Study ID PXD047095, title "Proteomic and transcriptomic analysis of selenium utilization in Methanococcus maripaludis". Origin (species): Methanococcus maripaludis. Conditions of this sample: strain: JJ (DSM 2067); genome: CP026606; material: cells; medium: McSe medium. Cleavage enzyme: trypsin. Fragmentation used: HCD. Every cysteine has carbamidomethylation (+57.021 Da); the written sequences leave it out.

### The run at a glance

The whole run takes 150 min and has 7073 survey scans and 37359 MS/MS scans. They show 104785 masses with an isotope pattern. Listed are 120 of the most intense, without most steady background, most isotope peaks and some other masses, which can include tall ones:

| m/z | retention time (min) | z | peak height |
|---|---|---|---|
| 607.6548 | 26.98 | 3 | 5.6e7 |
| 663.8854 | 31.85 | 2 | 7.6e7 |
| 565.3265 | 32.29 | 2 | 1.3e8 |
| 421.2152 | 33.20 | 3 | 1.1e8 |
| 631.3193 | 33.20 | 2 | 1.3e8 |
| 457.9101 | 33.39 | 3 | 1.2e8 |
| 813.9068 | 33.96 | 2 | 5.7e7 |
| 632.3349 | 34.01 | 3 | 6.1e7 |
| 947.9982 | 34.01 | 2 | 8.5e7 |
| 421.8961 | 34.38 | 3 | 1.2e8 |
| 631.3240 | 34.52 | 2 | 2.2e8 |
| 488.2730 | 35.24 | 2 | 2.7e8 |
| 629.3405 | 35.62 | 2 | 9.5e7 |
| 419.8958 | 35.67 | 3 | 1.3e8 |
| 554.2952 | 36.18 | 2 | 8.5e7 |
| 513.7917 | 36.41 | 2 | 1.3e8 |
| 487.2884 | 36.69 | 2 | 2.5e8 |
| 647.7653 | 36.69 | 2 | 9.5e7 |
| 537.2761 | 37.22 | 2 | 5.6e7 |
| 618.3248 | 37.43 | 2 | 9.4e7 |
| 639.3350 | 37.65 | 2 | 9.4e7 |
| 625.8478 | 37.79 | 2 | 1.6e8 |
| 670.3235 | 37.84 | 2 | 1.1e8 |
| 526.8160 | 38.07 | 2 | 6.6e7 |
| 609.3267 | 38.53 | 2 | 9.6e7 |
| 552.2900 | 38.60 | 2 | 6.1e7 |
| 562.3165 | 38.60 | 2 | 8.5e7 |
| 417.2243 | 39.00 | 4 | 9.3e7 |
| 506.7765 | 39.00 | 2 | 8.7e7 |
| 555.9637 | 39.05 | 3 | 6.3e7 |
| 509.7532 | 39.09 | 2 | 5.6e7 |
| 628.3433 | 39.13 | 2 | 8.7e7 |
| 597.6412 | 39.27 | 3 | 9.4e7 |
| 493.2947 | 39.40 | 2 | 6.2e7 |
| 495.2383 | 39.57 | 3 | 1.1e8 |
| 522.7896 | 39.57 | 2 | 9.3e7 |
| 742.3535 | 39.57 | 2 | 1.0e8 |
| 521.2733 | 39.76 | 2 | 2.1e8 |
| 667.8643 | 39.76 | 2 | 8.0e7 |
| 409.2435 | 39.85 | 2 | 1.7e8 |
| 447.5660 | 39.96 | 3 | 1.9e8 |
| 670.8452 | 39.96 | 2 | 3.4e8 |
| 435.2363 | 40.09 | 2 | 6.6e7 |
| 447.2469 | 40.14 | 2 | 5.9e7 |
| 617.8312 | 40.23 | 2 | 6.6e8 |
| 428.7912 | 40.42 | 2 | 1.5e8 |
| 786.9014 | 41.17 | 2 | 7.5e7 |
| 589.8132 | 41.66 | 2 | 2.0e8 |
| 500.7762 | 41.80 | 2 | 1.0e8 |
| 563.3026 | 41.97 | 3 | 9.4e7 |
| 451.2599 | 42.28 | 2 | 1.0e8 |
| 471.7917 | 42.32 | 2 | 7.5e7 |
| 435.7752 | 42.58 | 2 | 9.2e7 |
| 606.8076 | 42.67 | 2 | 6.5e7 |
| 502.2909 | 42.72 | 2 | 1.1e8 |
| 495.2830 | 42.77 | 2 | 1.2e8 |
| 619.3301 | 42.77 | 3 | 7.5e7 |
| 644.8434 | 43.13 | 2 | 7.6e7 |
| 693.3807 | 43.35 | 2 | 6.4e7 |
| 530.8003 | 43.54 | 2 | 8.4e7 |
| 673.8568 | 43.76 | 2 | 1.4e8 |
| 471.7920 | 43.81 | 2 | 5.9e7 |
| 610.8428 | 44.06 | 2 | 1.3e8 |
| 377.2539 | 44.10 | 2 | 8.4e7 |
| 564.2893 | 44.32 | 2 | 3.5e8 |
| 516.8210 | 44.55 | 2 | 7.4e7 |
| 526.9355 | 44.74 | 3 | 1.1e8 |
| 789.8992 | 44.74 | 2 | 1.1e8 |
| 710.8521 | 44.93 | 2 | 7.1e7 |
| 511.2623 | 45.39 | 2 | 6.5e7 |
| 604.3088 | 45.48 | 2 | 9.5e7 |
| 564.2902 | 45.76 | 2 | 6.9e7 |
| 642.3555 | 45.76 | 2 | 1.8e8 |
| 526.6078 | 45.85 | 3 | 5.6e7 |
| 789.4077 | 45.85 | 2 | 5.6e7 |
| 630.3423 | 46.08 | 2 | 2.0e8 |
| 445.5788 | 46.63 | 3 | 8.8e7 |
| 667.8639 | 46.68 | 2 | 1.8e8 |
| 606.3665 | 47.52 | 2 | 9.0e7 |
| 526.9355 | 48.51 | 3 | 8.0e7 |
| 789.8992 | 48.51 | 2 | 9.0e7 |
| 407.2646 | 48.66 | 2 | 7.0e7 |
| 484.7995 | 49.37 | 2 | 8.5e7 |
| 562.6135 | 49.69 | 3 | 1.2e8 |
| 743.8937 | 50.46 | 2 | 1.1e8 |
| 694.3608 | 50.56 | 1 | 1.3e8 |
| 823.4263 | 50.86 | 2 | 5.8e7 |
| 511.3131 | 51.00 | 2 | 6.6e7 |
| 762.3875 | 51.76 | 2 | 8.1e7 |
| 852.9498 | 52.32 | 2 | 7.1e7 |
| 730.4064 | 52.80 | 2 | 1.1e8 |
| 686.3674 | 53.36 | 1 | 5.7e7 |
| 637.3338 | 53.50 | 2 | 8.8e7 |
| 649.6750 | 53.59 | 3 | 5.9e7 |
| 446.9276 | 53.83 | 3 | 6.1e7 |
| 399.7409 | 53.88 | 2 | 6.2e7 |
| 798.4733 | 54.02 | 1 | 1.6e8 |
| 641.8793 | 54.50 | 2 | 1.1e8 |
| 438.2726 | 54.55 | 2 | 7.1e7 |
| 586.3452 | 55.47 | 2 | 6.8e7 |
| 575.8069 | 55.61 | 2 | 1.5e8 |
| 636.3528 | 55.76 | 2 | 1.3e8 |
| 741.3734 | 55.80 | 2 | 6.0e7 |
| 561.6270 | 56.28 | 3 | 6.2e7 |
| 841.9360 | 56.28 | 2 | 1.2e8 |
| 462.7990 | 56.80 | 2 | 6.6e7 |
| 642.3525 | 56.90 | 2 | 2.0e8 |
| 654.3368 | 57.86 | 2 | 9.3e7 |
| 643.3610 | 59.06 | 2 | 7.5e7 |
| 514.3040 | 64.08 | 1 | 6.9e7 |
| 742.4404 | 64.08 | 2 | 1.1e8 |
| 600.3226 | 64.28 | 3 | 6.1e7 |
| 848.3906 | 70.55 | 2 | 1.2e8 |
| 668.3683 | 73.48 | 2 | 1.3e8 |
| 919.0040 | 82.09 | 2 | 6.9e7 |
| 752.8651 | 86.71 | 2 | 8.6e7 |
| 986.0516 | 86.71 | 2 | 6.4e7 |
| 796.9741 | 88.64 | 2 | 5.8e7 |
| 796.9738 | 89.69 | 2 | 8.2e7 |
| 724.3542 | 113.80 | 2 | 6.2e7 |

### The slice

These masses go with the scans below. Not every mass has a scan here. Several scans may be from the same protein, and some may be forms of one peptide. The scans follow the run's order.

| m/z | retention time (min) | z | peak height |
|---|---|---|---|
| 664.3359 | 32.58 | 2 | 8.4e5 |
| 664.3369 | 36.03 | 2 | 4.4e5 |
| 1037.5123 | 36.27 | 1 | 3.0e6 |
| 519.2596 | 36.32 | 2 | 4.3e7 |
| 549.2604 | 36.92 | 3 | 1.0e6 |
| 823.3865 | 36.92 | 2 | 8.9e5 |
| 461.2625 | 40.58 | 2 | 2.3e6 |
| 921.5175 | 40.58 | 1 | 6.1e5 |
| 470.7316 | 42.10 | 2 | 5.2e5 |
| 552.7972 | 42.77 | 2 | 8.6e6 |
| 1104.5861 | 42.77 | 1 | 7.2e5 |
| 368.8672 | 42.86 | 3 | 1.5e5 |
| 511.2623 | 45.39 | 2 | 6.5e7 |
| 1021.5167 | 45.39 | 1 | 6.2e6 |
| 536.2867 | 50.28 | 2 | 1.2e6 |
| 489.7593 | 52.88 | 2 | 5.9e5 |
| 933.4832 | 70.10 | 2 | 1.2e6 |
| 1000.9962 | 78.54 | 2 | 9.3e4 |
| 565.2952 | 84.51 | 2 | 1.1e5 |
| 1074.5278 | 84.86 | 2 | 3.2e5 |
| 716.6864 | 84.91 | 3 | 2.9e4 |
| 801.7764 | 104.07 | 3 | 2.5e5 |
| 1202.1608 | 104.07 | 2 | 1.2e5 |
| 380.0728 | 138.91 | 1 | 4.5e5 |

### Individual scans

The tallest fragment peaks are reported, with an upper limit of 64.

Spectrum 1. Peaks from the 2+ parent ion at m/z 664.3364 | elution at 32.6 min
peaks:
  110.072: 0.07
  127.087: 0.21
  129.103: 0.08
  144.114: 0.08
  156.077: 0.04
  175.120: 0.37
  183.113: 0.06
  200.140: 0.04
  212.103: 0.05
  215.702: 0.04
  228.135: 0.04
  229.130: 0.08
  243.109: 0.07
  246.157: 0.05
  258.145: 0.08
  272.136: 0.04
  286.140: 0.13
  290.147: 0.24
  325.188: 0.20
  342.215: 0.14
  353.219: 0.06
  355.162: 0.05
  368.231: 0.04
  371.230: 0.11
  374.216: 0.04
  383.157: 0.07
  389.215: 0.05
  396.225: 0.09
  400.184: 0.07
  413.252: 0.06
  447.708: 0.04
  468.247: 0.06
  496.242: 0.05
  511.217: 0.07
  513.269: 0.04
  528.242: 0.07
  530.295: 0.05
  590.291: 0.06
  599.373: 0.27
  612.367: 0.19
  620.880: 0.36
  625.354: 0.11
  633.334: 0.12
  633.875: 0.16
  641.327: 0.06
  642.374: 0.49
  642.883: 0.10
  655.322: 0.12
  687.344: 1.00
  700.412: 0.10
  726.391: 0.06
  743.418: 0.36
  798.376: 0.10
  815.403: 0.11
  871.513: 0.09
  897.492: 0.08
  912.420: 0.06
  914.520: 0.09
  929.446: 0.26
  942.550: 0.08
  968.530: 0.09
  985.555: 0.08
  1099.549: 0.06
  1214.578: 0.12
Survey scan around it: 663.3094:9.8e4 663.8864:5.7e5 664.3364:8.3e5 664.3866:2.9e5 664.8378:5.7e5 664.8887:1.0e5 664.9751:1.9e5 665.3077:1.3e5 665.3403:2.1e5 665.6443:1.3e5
Sequences that fit:
1) IN(deam)GLNQPSNVDR (99%)
From: Phytoene dehydrogenase-like protein (HNP85_001363, A0A8T4CMA2)
What each peak is: 175.120 y1; 258.145 a3; 272.136 y2-H2O; 286.140 b3; 290.147 y2; 389.215 y3; 400.184 internal N(deam)GLN; 496.242 b5-NH3; 513.269 b5; 590.291 y5; 641.327 b6; 687.344 y6; 798.376 y7-NH3; 815.403 y7; 912.420 y8-NH3; 929.446 y8; 1099.549 y10; 1214.578 y11

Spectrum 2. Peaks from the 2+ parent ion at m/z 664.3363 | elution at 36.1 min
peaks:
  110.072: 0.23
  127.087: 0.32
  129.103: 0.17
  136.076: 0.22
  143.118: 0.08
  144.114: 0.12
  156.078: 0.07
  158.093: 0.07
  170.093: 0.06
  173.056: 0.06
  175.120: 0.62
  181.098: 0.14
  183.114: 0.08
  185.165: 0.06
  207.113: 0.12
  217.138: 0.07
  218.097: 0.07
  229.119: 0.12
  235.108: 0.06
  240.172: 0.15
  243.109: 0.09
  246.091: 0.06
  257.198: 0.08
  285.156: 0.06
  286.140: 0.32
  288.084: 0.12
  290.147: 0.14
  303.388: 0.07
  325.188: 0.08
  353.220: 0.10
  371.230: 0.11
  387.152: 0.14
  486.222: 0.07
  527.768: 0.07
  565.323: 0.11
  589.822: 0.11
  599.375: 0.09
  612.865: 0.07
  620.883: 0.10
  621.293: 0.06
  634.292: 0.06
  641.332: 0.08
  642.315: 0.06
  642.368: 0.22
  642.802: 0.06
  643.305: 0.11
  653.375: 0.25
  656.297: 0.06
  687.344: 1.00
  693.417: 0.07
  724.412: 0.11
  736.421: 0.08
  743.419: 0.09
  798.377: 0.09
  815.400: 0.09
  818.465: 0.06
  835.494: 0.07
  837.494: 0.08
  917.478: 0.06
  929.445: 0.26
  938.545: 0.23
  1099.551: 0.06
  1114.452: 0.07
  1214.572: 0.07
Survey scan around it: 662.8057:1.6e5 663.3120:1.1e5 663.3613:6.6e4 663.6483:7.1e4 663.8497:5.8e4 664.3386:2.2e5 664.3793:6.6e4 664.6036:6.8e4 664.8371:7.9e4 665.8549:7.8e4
Same precursor as scan 1, but 4 min later. Shared peaks include scan 1's b6, y1, y2, y6, y7, y8, y10 and y11.
Sequences that fit:
1) IN(deam)GLNQPSNVDR (99%)
From: Phytoene dehydrogenase-like protein (HNP85_001363, A0A8T4CMA2)
What each peak is: 158.093 y1-NH3; 175.120 y1; 229.119 b2; 285.156 internal GLN; 286.140 b3; 290.147 y2; 641.332 b6; 687.344 y6; 798.377 y7-NH3; 815.400 y7; 929.445 y8; 1099.551 y10; 1214.572 y11

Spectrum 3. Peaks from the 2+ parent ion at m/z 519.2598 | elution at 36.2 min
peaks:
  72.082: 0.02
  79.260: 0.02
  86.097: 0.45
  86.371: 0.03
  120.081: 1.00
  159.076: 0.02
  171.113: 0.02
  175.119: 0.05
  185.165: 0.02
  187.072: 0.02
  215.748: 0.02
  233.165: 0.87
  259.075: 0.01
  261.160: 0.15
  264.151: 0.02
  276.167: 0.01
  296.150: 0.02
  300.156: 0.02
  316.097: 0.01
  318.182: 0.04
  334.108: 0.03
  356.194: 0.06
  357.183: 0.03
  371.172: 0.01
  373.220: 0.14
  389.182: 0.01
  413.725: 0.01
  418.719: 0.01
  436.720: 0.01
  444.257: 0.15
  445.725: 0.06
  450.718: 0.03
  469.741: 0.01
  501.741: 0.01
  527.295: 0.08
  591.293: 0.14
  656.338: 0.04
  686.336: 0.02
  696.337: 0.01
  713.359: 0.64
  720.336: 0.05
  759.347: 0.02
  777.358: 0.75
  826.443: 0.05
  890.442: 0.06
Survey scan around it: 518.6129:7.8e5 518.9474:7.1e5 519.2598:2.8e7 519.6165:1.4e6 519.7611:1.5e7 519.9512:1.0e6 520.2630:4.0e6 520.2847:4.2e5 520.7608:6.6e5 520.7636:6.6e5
Sequences that fit:
1) FLGEM(ox)APTR (99%)
From: Small ribosomal subunit protein uS19 (rps19, Q6LX07)
What each peak is: 86.097 L/I immonium; 120.081 F immonium; 159.076 internal GE-CO; 171.113 internal LG; 175.119 y1; 187.072 internal GE; 233.165 a2; 261.160 b2; 264.151 y5-CH4SO++; 276.167 y2; 296.150 y5++; 300.156 internal LGE; 316.097 internal GEM(ox)-H2O; 318.182 b3; 334.108 internal GEM(ox); 356.194 y3-NH3; 357.183 y7-CH4SO++; 373.220 y3; 389.182 y7++; 413.725 y8-CH4SO++; 436.720 y8-H2O++; 444.257 y4; 445.725 y8++; 527.295 y5-CH4SO; 591.293 y5; 656.338 y6-CH4SO; 713.359 y7-CH4SO; 720.336 y6; 759.347 y7-H2O; 777.358 y7; 826.443 y8-CH4SO; 890.442 y8

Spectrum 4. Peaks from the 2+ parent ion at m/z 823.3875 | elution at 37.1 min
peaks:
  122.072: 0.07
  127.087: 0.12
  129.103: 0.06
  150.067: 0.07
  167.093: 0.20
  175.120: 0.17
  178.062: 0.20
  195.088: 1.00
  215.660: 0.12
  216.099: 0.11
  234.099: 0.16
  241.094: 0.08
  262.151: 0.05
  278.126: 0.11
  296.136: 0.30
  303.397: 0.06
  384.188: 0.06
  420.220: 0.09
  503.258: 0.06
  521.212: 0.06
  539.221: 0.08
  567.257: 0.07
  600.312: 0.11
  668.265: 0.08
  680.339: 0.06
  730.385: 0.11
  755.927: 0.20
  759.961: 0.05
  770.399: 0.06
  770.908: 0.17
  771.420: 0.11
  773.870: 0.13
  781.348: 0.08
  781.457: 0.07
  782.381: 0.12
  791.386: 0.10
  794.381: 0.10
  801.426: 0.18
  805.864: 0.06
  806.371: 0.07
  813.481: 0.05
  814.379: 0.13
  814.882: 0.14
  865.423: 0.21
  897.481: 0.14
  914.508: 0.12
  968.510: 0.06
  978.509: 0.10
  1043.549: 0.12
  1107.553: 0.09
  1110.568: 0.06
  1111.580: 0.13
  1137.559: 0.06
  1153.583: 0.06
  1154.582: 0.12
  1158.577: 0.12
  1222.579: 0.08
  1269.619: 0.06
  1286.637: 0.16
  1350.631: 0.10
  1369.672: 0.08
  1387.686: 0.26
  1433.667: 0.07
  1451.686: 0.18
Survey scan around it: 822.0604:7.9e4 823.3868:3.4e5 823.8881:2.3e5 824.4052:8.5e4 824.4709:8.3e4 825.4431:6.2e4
Sequences that fit:
1) GHTQDEIANIM(ox)GTSR (99%)
From: Putative transcriptional regulatory protein MMP0086 (MMP0086, Q6M132)
What each peak is: 167.093 a2; 175.120 y1; 195.088 b2; 262.151 y2; 278.126 b3-H2O; 296.136 b3; 420.220 y4; 503.258 y5-CH4SO; 521.212 b5-H2O; 539.221 b5; 567.257 y5; 668.265 b6; 680.339 y6; 730.385 y7-CH4SO; 781.348 b7; 791.386 parent-CH4SO++; 794.381 y7; 801.426 y8-CH4SO; 814.379 parent-H2O++; 814.882 parent-H2O++ isotope; 865.423 y8; 914.508 y9-CH4SO; 978.509 y9; 1043.549 y10-CH4SO; 1107.553 y10; 1158.577 y11-CH4SO; 1222.579 y11; 1286.637 y12-CH4SO; 1350.631 y12; 1387.686 y13-CH4SO; 1433.667 y13-H2O; 1451.686 y13

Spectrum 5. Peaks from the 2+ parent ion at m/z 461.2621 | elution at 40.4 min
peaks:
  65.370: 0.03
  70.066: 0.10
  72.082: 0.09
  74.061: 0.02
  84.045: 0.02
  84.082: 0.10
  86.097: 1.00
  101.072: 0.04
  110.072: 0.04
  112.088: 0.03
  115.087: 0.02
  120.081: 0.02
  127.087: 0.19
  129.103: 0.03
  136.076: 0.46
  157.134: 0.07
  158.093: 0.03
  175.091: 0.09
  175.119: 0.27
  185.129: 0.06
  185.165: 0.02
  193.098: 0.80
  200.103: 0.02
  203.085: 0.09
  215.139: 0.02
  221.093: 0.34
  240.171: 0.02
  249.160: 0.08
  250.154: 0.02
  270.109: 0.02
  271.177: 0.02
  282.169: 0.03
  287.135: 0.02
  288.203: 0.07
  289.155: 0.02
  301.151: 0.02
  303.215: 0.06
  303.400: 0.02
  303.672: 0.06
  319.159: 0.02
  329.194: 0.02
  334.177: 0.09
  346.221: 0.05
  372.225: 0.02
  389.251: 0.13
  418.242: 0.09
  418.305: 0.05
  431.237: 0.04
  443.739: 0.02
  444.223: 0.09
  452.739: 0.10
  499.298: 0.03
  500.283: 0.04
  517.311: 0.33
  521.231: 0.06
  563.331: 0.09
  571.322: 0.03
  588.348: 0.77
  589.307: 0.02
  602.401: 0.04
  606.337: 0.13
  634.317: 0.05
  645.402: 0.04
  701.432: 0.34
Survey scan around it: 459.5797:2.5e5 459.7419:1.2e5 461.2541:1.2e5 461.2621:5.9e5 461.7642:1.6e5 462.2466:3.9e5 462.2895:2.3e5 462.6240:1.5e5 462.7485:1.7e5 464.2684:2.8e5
Sequences that fit:
1) GYLAQTLR (99%)
From: Phytoene dehydrogenase-like protein (HNP85_001363, A0A8T4CMA2)
What each peak is: 74.061 T immonium; 84.045 Q-NH3 immonium; 86.097 L/I immonium; 101.072 Q immonium; 112.088 R-NH3 immonium; 136.076 Y immonium; 157.134 internal LA-CO; 158.093 y1-NH3; 175.119 y1; 185.129 internal LA; 193.098 a2; 200.103 internal AQ; 215.139 internal TL; 221.093 b2; 250.154 y4-H2O++; 271.177 y2-NH3; 288.203 y2; 301.151 internal AQT; 334.177 b3; 372.225 y3-NH3; 389.251 y3; 499.298 y4-H2O; 500.283 y4-NH3; 517.311 y4; 571.322 y5-NH3; 588.348 y5; 634.317 b6; 701.432 y6

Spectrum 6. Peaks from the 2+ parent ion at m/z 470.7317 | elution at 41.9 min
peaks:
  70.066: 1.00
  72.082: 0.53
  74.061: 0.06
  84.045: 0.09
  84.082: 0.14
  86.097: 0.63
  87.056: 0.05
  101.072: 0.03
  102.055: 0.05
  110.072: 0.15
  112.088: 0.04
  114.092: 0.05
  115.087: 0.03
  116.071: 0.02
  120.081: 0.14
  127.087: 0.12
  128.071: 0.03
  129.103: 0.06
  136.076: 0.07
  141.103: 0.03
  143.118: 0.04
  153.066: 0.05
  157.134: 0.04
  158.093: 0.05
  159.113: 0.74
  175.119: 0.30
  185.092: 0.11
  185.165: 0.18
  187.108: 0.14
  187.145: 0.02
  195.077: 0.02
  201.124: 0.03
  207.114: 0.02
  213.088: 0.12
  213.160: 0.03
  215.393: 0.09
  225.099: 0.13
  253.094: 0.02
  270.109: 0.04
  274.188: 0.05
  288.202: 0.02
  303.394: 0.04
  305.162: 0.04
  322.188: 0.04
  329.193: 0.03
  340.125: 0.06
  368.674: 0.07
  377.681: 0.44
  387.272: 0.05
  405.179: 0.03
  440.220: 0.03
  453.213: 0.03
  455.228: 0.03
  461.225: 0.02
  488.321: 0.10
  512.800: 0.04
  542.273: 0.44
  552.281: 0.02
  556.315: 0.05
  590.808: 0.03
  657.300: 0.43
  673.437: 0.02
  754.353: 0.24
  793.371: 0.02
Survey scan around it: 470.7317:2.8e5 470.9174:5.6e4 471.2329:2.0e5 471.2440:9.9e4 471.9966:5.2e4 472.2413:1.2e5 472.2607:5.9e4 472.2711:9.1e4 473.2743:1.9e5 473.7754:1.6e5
Sequences that fit:
1) SVPDGYFR (98%)
From: Phytoene dehydrogenase-like protein (HNP85_001363, A0A8T4CMA2)
What each peak is: 70.066 P immonium; 72.082 V immonium; 112.088 R-NH3 immonium; 120.081 F immonium; 136.076 Y immonium; 158.093 y1-NH3; 159.113 a2; 175.119 y1; 185.092 internal PD-CO; 187.108 b2; 213.088 internal PD; 270.109 internal PDG; 305.162 y2-NH3; 322.188 y2; 368.674 y6-H2O++; 377.681 y6++; 542.273 y4; 657.300 y5; 754.353 y6

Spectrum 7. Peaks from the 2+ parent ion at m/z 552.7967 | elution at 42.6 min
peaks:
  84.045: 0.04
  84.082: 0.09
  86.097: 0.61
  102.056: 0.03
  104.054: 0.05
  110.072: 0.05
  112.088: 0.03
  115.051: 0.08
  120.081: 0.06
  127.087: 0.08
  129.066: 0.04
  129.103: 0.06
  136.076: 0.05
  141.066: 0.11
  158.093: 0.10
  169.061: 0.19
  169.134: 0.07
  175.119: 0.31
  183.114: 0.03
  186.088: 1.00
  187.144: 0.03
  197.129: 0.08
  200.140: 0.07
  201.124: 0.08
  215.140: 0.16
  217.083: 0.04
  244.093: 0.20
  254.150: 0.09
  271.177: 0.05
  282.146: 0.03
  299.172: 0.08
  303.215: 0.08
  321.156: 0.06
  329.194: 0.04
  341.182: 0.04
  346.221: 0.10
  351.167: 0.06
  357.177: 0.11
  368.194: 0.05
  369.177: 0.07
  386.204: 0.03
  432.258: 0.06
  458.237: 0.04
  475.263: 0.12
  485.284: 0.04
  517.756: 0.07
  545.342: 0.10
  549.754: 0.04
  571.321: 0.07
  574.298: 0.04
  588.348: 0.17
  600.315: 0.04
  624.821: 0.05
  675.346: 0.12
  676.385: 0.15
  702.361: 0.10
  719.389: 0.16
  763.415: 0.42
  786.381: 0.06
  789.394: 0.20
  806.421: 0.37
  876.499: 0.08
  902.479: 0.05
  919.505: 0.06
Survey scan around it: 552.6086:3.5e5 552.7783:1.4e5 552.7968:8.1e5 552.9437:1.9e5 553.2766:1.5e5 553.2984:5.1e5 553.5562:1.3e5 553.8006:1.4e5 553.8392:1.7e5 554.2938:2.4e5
Sequences that fit:
1) ANISMIEK(carb)R (90%)
From: Putative transcriptional regulatory protein MMP0086 (MMP0086, Q6M132)
What each peak is: 84.045 E-H2O immonium; 86.097 L/I immonium; 102.056 E immonium; 104.054 M immonium; 112.088 R-NH3 immonium; 158.093 a2; 169.061 b2-NH3; 175.119 y1; 183.114 internal IS-H2O; 186.088 b2; 201.124 internal IS; 271.177 a3; 282.146 b3-NH3; 299.172 b3; 329.194 y2-NH3; 346.221 y2; 368.194 b4-H2O; 369.177 b4-NH3; 386.204 b4; 458.237 y3-NH3; 475.263 y3; 571.321 y4-NH3; 588.348 y4; 702.361 y5-NH3; 719.389 y5; 789.394 y6-NH3; 806.421 y6; 902.479 y7-NH3; 919.505 y7

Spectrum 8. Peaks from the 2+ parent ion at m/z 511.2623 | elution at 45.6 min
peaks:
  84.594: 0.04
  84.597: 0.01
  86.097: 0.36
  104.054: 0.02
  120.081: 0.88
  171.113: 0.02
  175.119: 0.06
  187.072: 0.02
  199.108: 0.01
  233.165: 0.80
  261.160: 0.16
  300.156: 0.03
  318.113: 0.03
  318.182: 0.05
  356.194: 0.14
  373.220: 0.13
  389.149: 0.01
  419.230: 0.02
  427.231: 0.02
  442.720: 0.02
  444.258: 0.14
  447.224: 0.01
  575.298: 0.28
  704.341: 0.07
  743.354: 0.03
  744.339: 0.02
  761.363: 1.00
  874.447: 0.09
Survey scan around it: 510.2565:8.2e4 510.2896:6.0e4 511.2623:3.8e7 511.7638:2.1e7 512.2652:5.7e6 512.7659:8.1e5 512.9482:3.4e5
Against scan 3, the neutral mass is about 16.00 Da lighter. Shared peaks include that scan's b2, b3, y1, y3 and y4. Moved by the same mass: that scan's y5 to 575.298, y6 to 704.341, y7 to 761.363, y8 to 874.447.
Sequences that fit:
1) FLGEMAPTR (99%)
From: Small ribosomal subunit protein uS19 (rps19, Q6LX07)
What each peak is: 86.097 L/I immonium; 104.054 M immonium; 120.081 F immonium; 171.113 internal LG; 175.119 y1; 187.072 internal GE; 199.108 internal PT; 233.165 a2; 261.160 b2; 300.156 internal LGE; 318.113 internal GEM; 318.182 b3; 356.194 y3-NH3; 373.220 y3; 389.149 internal GEMA; 419.230 a4; 427.231 y4-NH3; 444.258 y4; 447.224 b4; 575.298 y5; 704.341 y6; 743.354 y7-H2O; 744.339 y7-NH3; 761.363 y7; 874.447 y8

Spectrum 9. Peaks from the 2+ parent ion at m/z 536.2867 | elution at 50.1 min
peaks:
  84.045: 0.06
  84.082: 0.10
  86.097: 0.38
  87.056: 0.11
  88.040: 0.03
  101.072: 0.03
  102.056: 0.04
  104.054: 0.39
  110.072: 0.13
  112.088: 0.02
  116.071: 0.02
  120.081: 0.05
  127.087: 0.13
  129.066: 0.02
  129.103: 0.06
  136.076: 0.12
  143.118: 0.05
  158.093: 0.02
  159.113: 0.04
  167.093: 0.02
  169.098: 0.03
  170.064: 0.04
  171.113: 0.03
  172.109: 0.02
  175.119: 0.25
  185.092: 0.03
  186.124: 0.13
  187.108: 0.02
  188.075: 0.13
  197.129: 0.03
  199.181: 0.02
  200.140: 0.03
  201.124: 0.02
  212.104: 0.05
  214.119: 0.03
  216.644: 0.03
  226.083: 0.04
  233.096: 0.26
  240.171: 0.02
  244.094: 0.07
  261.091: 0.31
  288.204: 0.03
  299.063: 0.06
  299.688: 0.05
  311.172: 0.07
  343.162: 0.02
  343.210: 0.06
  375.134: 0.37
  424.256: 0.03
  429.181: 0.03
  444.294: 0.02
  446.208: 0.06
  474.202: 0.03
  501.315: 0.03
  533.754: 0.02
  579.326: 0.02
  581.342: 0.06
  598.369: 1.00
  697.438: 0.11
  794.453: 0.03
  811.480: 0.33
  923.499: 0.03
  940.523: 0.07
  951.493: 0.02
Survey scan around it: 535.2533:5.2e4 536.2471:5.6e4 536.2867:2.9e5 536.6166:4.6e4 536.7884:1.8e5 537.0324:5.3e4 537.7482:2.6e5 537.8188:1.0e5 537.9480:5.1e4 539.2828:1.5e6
Sequences that fit:
1) MENVPNVLR (99%)
From: Nickel insertion protein (HNP92_001126, A0A7J9S4V1)
What each peak is: 84.045 E-H2O immonium; 86.097 L/I immonium; 87.056 N immonium; 102.056 E immonium; 104.054 M immonium; 112.088 R-NH3 immonium; 158.093 y1-NH3; 175.119 y1; 186.124 internal NV-CO; 197.129 internal VP; 212.104 internal PN; 214.119 internal NV; 226.083 internal EN-H2O; 233.096 a2; 244.094 internal EN; 261.091 b2; 288.204 y2; 299.688 y5++; 311.172 internal NVP; 343.162 internal ENV; 375.134 b3; 424.256 internal PNVL; 446.208 a4; 474.202 b4; 501.315 y4; 581.342 y5-NH3; 598.369 y5; 697.438 y6; 794.453 y7-NH3; 811.480 y7; 923.499 y8-NH3; 940.523 y8

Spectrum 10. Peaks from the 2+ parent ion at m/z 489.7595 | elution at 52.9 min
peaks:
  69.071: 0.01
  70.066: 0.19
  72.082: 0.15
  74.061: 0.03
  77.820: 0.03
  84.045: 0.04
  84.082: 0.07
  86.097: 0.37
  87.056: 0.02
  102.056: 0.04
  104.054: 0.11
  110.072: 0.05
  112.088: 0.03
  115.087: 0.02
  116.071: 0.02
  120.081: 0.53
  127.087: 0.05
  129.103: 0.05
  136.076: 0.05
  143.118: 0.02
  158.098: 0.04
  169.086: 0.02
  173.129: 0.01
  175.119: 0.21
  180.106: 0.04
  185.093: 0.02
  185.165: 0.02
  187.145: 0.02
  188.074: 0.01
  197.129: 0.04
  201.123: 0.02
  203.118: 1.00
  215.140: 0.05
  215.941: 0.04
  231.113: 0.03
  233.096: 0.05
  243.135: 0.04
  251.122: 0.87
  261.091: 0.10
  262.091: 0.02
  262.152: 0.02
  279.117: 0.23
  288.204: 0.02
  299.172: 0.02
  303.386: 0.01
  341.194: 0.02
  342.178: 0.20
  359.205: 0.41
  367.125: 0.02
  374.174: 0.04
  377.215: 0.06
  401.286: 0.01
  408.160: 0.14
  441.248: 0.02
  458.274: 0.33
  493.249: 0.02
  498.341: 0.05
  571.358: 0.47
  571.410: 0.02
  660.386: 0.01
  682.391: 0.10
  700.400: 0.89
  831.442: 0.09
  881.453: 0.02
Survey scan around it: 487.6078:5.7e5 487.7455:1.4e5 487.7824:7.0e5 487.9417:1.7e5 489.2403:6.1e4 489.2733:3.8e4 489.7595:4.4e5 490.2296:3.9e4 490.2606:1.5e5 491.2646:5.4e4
Sequences that fit:
1) FMEIVPSR (99%)
From: Small ribosomal subunit protein uS19 (rps19, Q6LX07)
What each peak is: 70.066 P immonium; 72.082 V immonium; 84.045 E-H2O immonium; 86.097 L/I immonium; 102.056 E immonium; 104.054 M immonium; 112.088 R-NH3 immonium; 120.081 F immonium; 175.119 y1; 185.093 internal PS; 197.129 internal VP; 215.140 internal EI-CO; 233.096 internal ME-CO; 243.135 internal EI; 251.122 a2; 261.091 internal ME; 262.152 y2; 279.117 b2; 341.194 y3-H2O; 342.178 y3-NH3; 359.205 y3; 374.174 internal MEI; 408.160 b3; 441.248 y4-NH3; 458.274 y4; 571.358 y5; 682.391 y6-H2O; 700.400 y6; 831.442 y7

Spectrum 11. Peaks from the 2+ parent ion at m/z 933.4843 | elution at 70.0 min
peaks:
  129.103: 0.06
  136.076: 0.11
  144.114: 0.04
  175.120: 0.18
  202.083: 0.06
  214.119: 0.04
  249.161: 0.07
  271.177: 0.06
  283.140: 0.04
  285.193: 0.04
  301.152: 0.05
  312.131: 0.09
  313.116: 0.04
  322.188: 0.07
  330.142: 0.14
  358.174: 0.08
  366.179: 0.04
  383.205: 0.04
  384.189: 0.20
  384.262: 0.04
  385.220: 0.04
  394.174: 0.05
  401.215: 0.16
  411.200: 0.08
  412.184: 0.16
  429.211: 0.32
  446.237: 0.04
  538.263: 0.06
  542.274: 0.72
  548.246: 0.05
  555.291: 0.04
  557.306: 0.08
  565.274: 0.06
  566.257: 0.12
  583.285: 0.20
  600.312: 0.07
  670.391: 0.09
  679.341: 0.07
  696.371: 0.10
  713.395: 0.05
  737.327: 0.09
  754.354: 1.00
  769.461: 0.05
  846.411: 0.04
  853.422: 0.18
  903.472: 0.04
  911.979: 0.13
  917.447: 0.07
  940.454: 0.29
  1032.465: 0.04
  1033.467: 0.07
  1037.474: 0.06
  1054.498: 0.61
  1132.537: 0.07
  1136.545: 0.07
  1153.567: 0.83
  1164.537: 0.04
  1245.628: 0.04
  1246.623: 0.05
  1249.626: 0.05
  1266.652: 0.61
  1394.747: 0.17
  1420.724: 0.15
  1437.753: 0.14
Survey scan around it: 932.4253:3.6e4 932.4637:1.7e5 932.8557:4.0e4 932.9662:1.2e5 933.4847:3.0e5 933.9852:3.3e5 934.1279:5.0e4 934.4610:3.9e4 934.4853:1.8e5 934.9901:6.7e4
Relative to scan 6, the neutral mass is about 925.51 Da heavier. The peaks in common include scan 6's y1, y2, y4 and y6.
Sequences that fit:
1) AGSNVK(carb)IVNSVPDGYFR (90%)
From: Phytoene dehydrogenase-like protein (HNP85_001363, A0A8T4CMA2)
What each peak is: 136.076 Y immonium; 175.120 y1; 202.083 internal SN; 214.119 internal NV; 271.177 internal VK(carb); 283.140 internal SNV-H2O; 285.193 internal K(carb)I; 301.152 internal SNV; 312.131 b4-H2O; 313.116 b4-NH3; 322.188 y2; 330.142 b4; 358.174 internal GSNV; 384.262 internal VK(carb)I; 385.220 internal NVK(carb); 401.215 a5; 411.200 b5-H2O; 412.184 b5-NH3; 429.211 b5; 542.274 y4; 583.285 b6-NH3; 600.312 b6; 696.371 b7-NH3; 713.395 b7; 737.327 y6-NH3; 754.354 y6; 853.422 y7; 940.454 y8; 1037.474 y9-NH3; 1054.498 y9; 1136.545 y10-NH3; 1153.567 y10; 1249.626 y11-NH3; 1266.652 y11; 1420.724 y12-NH3; 1437.753 y12

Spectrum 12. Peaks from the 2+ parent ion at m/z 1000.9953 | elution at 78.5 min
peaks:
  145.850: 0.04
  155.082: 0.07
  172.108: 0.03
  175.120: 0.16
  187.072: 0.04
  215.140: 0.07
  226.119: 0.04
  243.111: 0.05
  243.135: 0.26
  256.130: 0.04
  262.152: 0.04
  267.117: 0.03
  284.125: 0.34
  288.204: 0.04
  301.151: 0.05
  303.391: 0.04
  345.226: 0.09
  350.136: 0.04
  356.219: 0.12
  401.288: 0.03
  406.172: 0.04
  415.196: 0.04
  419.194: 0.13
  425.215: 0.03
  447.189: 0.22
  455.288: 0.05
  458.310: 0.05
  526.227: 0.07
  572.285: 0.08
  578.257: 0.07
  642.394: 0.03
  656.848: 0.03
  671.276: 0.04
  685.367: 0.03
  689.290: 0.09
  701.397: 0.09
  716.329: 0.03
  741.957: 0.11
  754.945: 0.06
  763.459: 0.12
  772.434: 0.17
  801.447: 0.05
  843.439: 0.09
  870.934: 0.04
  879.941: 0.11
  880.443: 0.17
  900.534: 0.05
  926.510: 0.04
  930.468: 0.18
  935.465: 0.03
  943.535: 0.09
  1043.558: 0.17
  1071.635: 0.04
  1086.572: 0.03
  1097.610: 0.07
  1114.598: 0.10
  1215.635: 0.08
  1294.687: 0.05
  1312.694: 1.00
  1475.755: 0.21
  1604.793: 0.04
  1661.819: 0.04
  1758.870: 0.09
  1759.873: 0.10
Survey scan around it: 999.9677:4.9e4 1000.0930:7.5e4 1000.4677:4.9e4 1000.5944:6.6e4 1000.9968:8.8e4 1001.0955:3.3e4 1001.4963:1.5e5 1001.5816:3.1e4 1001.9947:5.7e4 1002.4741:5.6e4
Sequences that fit:
1) GGQPGEYPTALSGTIFYSR (99%)
From: Tetrahydromethanopterin S-methyltransferase subunit H (mtrH, Q6LWY7)
What each peak is: 155.082 internal PG; 175.120 y1; 187.072 internal GE; 215.140 internal TI; 226.119 internal QP; 243.111 b3; 262.152 y2; 284.125 internal PGE; 350.136 internal GEY; 425.215 y3; 447.189 internal PGEY; 526.227 b6; 572.285 y4; 656.848 y12++; 671.276 b7-H2O; 685.367 y5; 689.290 b7; 843.439 y7; 870.934 y16-H2O++; 879.941 y16++; 880.443 y16++ isotope; 930.468 y8; 935.465 y17-NH3++; 1043.558 y9; 1114.598 y10; 1215.635 y11; 1294.687 y12-H2O; 1312.694 y12; 1475.755 y13; 1604.793 y14; 1661.819 y15; 1758.870 y16; 1759.873 y16 isotope

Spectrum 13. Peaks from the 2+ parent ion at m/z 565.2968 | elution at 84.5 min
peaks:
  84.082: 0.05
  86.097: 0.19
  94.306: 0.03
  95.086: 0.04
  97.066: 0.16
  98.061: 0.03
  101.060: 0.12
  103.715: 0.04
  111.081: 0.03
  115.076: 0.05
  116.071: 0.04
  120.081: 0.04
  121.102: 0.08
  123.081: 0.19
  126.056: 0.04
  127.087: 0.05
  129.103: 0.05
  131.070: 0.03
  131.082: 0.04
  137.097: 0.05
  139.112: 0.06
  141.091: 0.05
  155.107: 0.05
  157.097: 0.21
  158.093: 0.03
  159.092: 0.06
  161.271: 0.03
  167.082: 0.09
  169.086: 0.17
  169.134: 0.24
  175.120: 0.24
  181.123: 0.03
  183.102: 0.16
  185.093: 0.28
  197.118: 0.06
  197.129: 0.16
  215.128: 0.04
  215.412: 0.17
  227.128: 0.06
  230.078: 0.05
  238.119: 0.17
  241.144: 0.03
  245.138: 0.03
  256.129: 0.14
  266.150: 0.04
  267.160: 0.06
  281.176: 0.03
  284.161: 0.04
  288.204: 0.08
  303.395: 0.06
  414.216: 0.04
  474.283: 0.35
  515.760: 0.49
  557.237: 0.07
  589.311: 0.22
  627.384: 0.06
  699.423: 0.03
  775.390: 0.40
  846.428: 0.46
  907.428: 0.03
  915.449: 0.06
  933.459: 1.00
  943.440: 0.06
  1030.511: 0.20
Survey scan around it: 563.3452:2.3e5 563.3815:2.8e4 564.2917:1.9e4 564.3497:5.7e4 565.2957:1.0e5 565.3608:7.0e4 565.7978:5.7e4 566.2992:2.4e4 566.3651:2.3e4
Sequences that fit:
1) VPSAWDWLR (99%)
From: Tetrahydromethanopterin S-methyltransferase subunit H (mtrH, Q6LWY7)
What each peak is: 86.097 L/I immonium; 157.097 internal PS-CO; 158.093 y1-NH3; 159.092 W immonium; 167.082 internal PS-H2O; 169.134 a2; 175.120 y1; 185.093 internal PS; 197.129 b2; 238.119 internal PSA-H2O; 256.129 internal PSA; 266.150 b3-H2O; 284.161 b3; 288.204 y2; 474.283 y3; 515.760 y8++; 557.237 internal PSAWD; 589.311 y4; 775.390 y5; 846.428 y6; 915.449 y7-H2O; 933.459 y7; 1030.511 y8

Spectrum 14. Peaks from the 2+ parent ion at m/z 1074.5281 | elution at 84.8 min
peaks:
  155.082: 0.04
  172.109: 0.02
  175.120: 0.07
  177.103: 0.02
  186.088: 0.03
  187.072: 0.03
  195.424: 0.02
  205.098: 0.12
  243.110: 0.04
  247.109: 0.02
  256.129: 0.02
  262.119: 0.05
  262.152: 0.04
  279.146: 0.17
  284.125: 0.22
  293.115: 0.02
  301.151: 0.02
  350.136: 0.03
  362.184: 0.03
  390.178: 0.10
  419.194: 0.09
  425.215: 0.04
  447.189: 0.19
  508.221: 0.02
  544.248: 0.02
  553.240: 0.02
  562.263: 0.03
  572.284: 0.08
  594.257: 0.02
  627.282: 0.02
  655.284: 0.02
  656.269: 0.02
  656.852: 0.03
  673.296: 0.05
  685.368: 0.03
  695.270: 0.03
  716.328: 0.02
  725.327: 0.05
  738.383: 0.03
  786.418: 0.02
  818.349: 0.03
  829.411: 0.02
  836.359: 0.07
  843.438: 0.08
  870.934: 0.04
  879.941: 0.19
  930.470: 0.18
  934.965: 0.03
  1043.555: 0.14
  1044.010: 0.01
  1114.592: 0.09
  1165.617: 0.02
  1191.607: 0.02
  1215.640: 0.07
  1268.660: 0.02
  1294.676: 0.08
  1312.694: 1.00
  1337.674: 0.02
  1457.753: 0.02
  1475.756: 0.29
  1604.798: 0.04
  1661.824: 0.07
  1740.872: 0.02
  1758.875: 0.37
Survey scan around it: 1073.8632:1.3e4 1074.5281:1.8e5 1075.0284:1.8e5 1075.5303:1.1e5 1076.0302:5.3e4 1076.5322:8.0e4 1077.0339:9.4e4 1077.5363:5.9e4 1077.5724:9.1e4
Compared with scan 12, the neutral mass is about 147.07 Da heavier. The peaks in common include that scan's y11, y12, y12++, y13, y14, y15, y16 and y16++. Shifted by that mass: that scan's b3 to 390.178 (b4 here), b6 to 673.296 (b7 here), b7 to 836.359 (b8 here).
Sequences that fit:
1) FGGQPGEYPTALSGTIFYSR (99%)
From: Tetrahydromethanopterin S-methyltransferase subunit H (mtrH, Q6LWY7)
What each peak is: 155.082 internal PG; 175.120 y1; 177.103 a2; 186.088 internal GQ; 187.072 internal GE; 205.098 b2; 243.110 internal GGQ; 262.119 b3; 262.152 y2; 284.125 internal PGE; 293.115 internal EY; 350.136 internal GEY; 362.184 a4; 390.178 b4; 425.215 y3; 447.189 internal PGEY; 544.248 b6; 572.284 y4; 655.284 b7-H2O; 656.269 b7-NH3; 656.852 y12++; 673.296 b7; 685.368 y5; 738.383 y13++; 786.418 y6; 818.349 b8-H2O; 836.359 b8; 843.438 y7; 870.934 y16-H2O++; 879.941 y16++; 930.470 y8; 934.965 y17-H2O++; 1043.555 y9; 1114.592 y10; 1215.640 y11; 1294.676 y12-H2O; 1312.694 y12; 1457.753 y13-H2O; 1475.756 y13; 1604.798 y14; 1661.824 y15; 1740.872 y16-H2O; 1758.875 y16

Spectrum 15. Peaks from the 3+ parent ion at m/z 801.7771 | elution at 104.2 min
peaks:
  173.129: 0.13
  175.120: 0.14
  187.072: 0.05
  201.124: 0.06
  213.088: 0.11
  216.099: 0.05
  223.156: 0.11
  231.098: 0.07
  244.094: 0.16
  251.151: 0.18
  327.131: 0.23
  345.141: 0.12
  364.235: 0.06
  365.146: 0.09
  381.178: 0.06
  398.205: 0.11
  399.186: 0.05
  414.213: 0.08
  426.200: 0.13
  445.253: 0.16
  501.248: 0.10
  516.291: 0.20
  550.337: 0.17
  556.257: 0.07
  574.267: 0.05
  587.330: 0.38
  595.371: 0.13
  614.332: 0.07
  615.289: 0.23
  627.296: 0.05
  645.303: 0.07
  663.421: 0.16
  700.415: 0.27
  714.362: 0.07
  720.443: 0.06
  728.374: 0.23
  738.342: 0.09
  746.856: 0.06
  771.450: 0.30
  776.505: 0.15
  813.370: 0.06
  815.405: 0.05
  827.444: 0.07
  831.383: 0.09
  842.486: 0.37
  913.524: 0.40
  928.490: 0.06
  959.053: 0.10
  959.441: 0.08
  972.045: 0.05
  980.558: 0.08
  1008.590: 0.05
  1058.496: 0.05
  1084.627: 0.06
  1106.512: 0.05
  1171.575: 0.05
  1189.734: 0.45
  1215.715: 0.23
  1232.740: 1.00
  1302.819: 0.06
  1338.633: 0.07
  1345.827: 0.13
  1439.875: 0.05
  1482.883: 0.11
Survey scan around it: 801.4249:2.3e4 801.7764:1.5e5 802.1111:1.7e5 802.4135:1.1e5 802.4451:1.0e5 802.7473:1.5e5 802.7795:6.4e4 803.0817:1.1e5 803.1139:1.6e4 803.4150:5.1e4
Sequences that fit:
1) GGETVNSYIHIPSTK(carb)LLYVLR (85%)
From: Chemotaxis signal transduction system protein F from archaea (HNP86_000796, A0A7J9RXE3)
What each peak is: 175.120 y1; 216.099 a3; 244.094 b3; 327.131 b4-H2O; 345.141 b4; 364.235 internal IHI; 365.146 internal NSY; 414.213 internal YIH; 426.200 b5-H2O; 501.248 internal SYIH; 550.337 y4; 663.421 y5; 776.505 y6; 972.045 y16-NH3++; 980.558 y16++; 1058.496 b10; 1171.575 b11; 1215.715 y10-NH3; 1232.740 y10; 1338.633 b13-NH3; 1345.827 y11; 1482.883 y12

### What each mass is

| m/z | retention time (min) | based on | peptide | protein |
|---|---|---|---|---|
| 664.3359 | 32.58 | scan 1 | IN(deam)GLNQPSNVDR | Phytoene dehydrogenase-like protein (A0A8T4CMA2) |
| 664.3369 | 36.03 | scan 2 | IN(deam)GLNQPSNVDR | Phytoene dehydrogenase-like protein (A0A8T4CMA2) |
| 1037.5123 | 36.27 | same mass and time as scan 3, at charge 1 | FLGEM(ox)APTR | rps19 |
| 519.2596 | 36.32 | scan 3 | FLGEM(ox)APTR | rps19 |
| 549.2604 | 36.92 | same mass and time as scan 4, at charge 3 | GHTQDEIANIM(ox)GTSR | MMP0086 |
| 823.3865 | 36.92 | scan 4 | GHTQDEIANIM(ox)GTSR | MMP0086 |
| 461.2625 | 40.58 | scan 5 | GYLAQTLR | Phytoene dehydrogenase-like protein (A0A8T4CMA2) |
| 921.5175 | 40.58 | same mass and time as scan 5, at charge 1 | GYLAQTLR | Phytoene dehydrogenase-like protein (A0A8T4CMA2) |
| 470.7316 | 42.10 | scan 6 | SVPDGYFR | Phytoene dehydrogenase-like protein (A0A8T4CMA2) |
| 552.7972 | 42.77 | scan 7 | ANISMIEK(carb)R | MMP0086 |
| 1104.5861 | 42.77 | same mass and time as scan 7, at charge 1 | ANISMIEK(carb)R | MMP0086 |
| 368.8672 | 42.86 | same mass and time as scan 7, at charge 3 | ANISMIEK(carb)R | MMP0086 |
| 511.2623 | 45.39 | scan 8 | FLGEMAPTR | rps19 |
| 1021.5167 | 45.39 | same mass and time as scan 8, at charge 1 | FLGEMAPTR | rps19 |
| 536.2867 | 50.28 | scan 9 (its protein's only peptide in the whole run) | MENVPNVLR | Nickel insertion protein (A0A7J9S4V1) (rests on one peptide) |
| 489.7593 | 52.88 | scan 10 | FMEIVPSR | rps19 |
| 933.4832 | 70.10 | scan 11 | AGSNVK(carb)IVNSVPDGYFR | Phytoene dehydrogenase-like protein (A0A8T4CMA2) |
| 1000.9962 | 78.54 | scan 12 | GGQPGEYPTALSGTIFYSR | mtrH |
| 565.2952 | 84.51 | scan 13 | VPSAWDWLR | mtrH |
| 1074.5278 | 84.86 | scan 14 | FGGQPGEYPTALSGTIFYSR | mtrH |
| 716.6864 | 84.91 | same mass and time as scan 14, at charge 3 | FGGQPGEYPTALSGTIFYSR | mtrH |
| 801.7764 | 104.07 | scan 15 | GGETVNSYIHIPSTK(carb)LLYVLR | Chemotaxis signal transduction system protein F from archaea (A0A7J9RXE3) |
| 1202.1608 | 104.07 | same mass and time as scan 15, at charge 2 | GGETVNSYIHIPSTK(carb)LLYVLR | Chemotaxis signal transduction system protein F from archaea (A0A7J9RXE3) |
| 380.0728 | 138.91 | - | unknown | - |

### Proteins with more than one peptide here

- Scans 1, 2, 5, 6 and 11: 4 peptides of Phytoene dehydrogenase-like protein (HNP85_001363, A0A8T4CMA2). These scans cover residues 62-69, 71-87 and 279-290 of its 396 residues.
- Scans 3, 8 and 10: 2 peptides of Small ribosomal subunit protein uS19 (rps19, Q6LX07). These scans cover residues 49-56 and 131-139 of its 161 residues.
- Scans 4 and 7: 2 peptides of Putative transcriptional regulatory protein MMP0086 (MMP0086, Q6M132). These scans cover residues 19-42 of its 149 residues.
- Scans 12, 13 and 14: 3 peptides of Tetrahydromethanopterin S-methyltransferase subunit H (mtrH, Q6LWY7). These scans cover residues 18-37 and 230-238 of its 319 residues.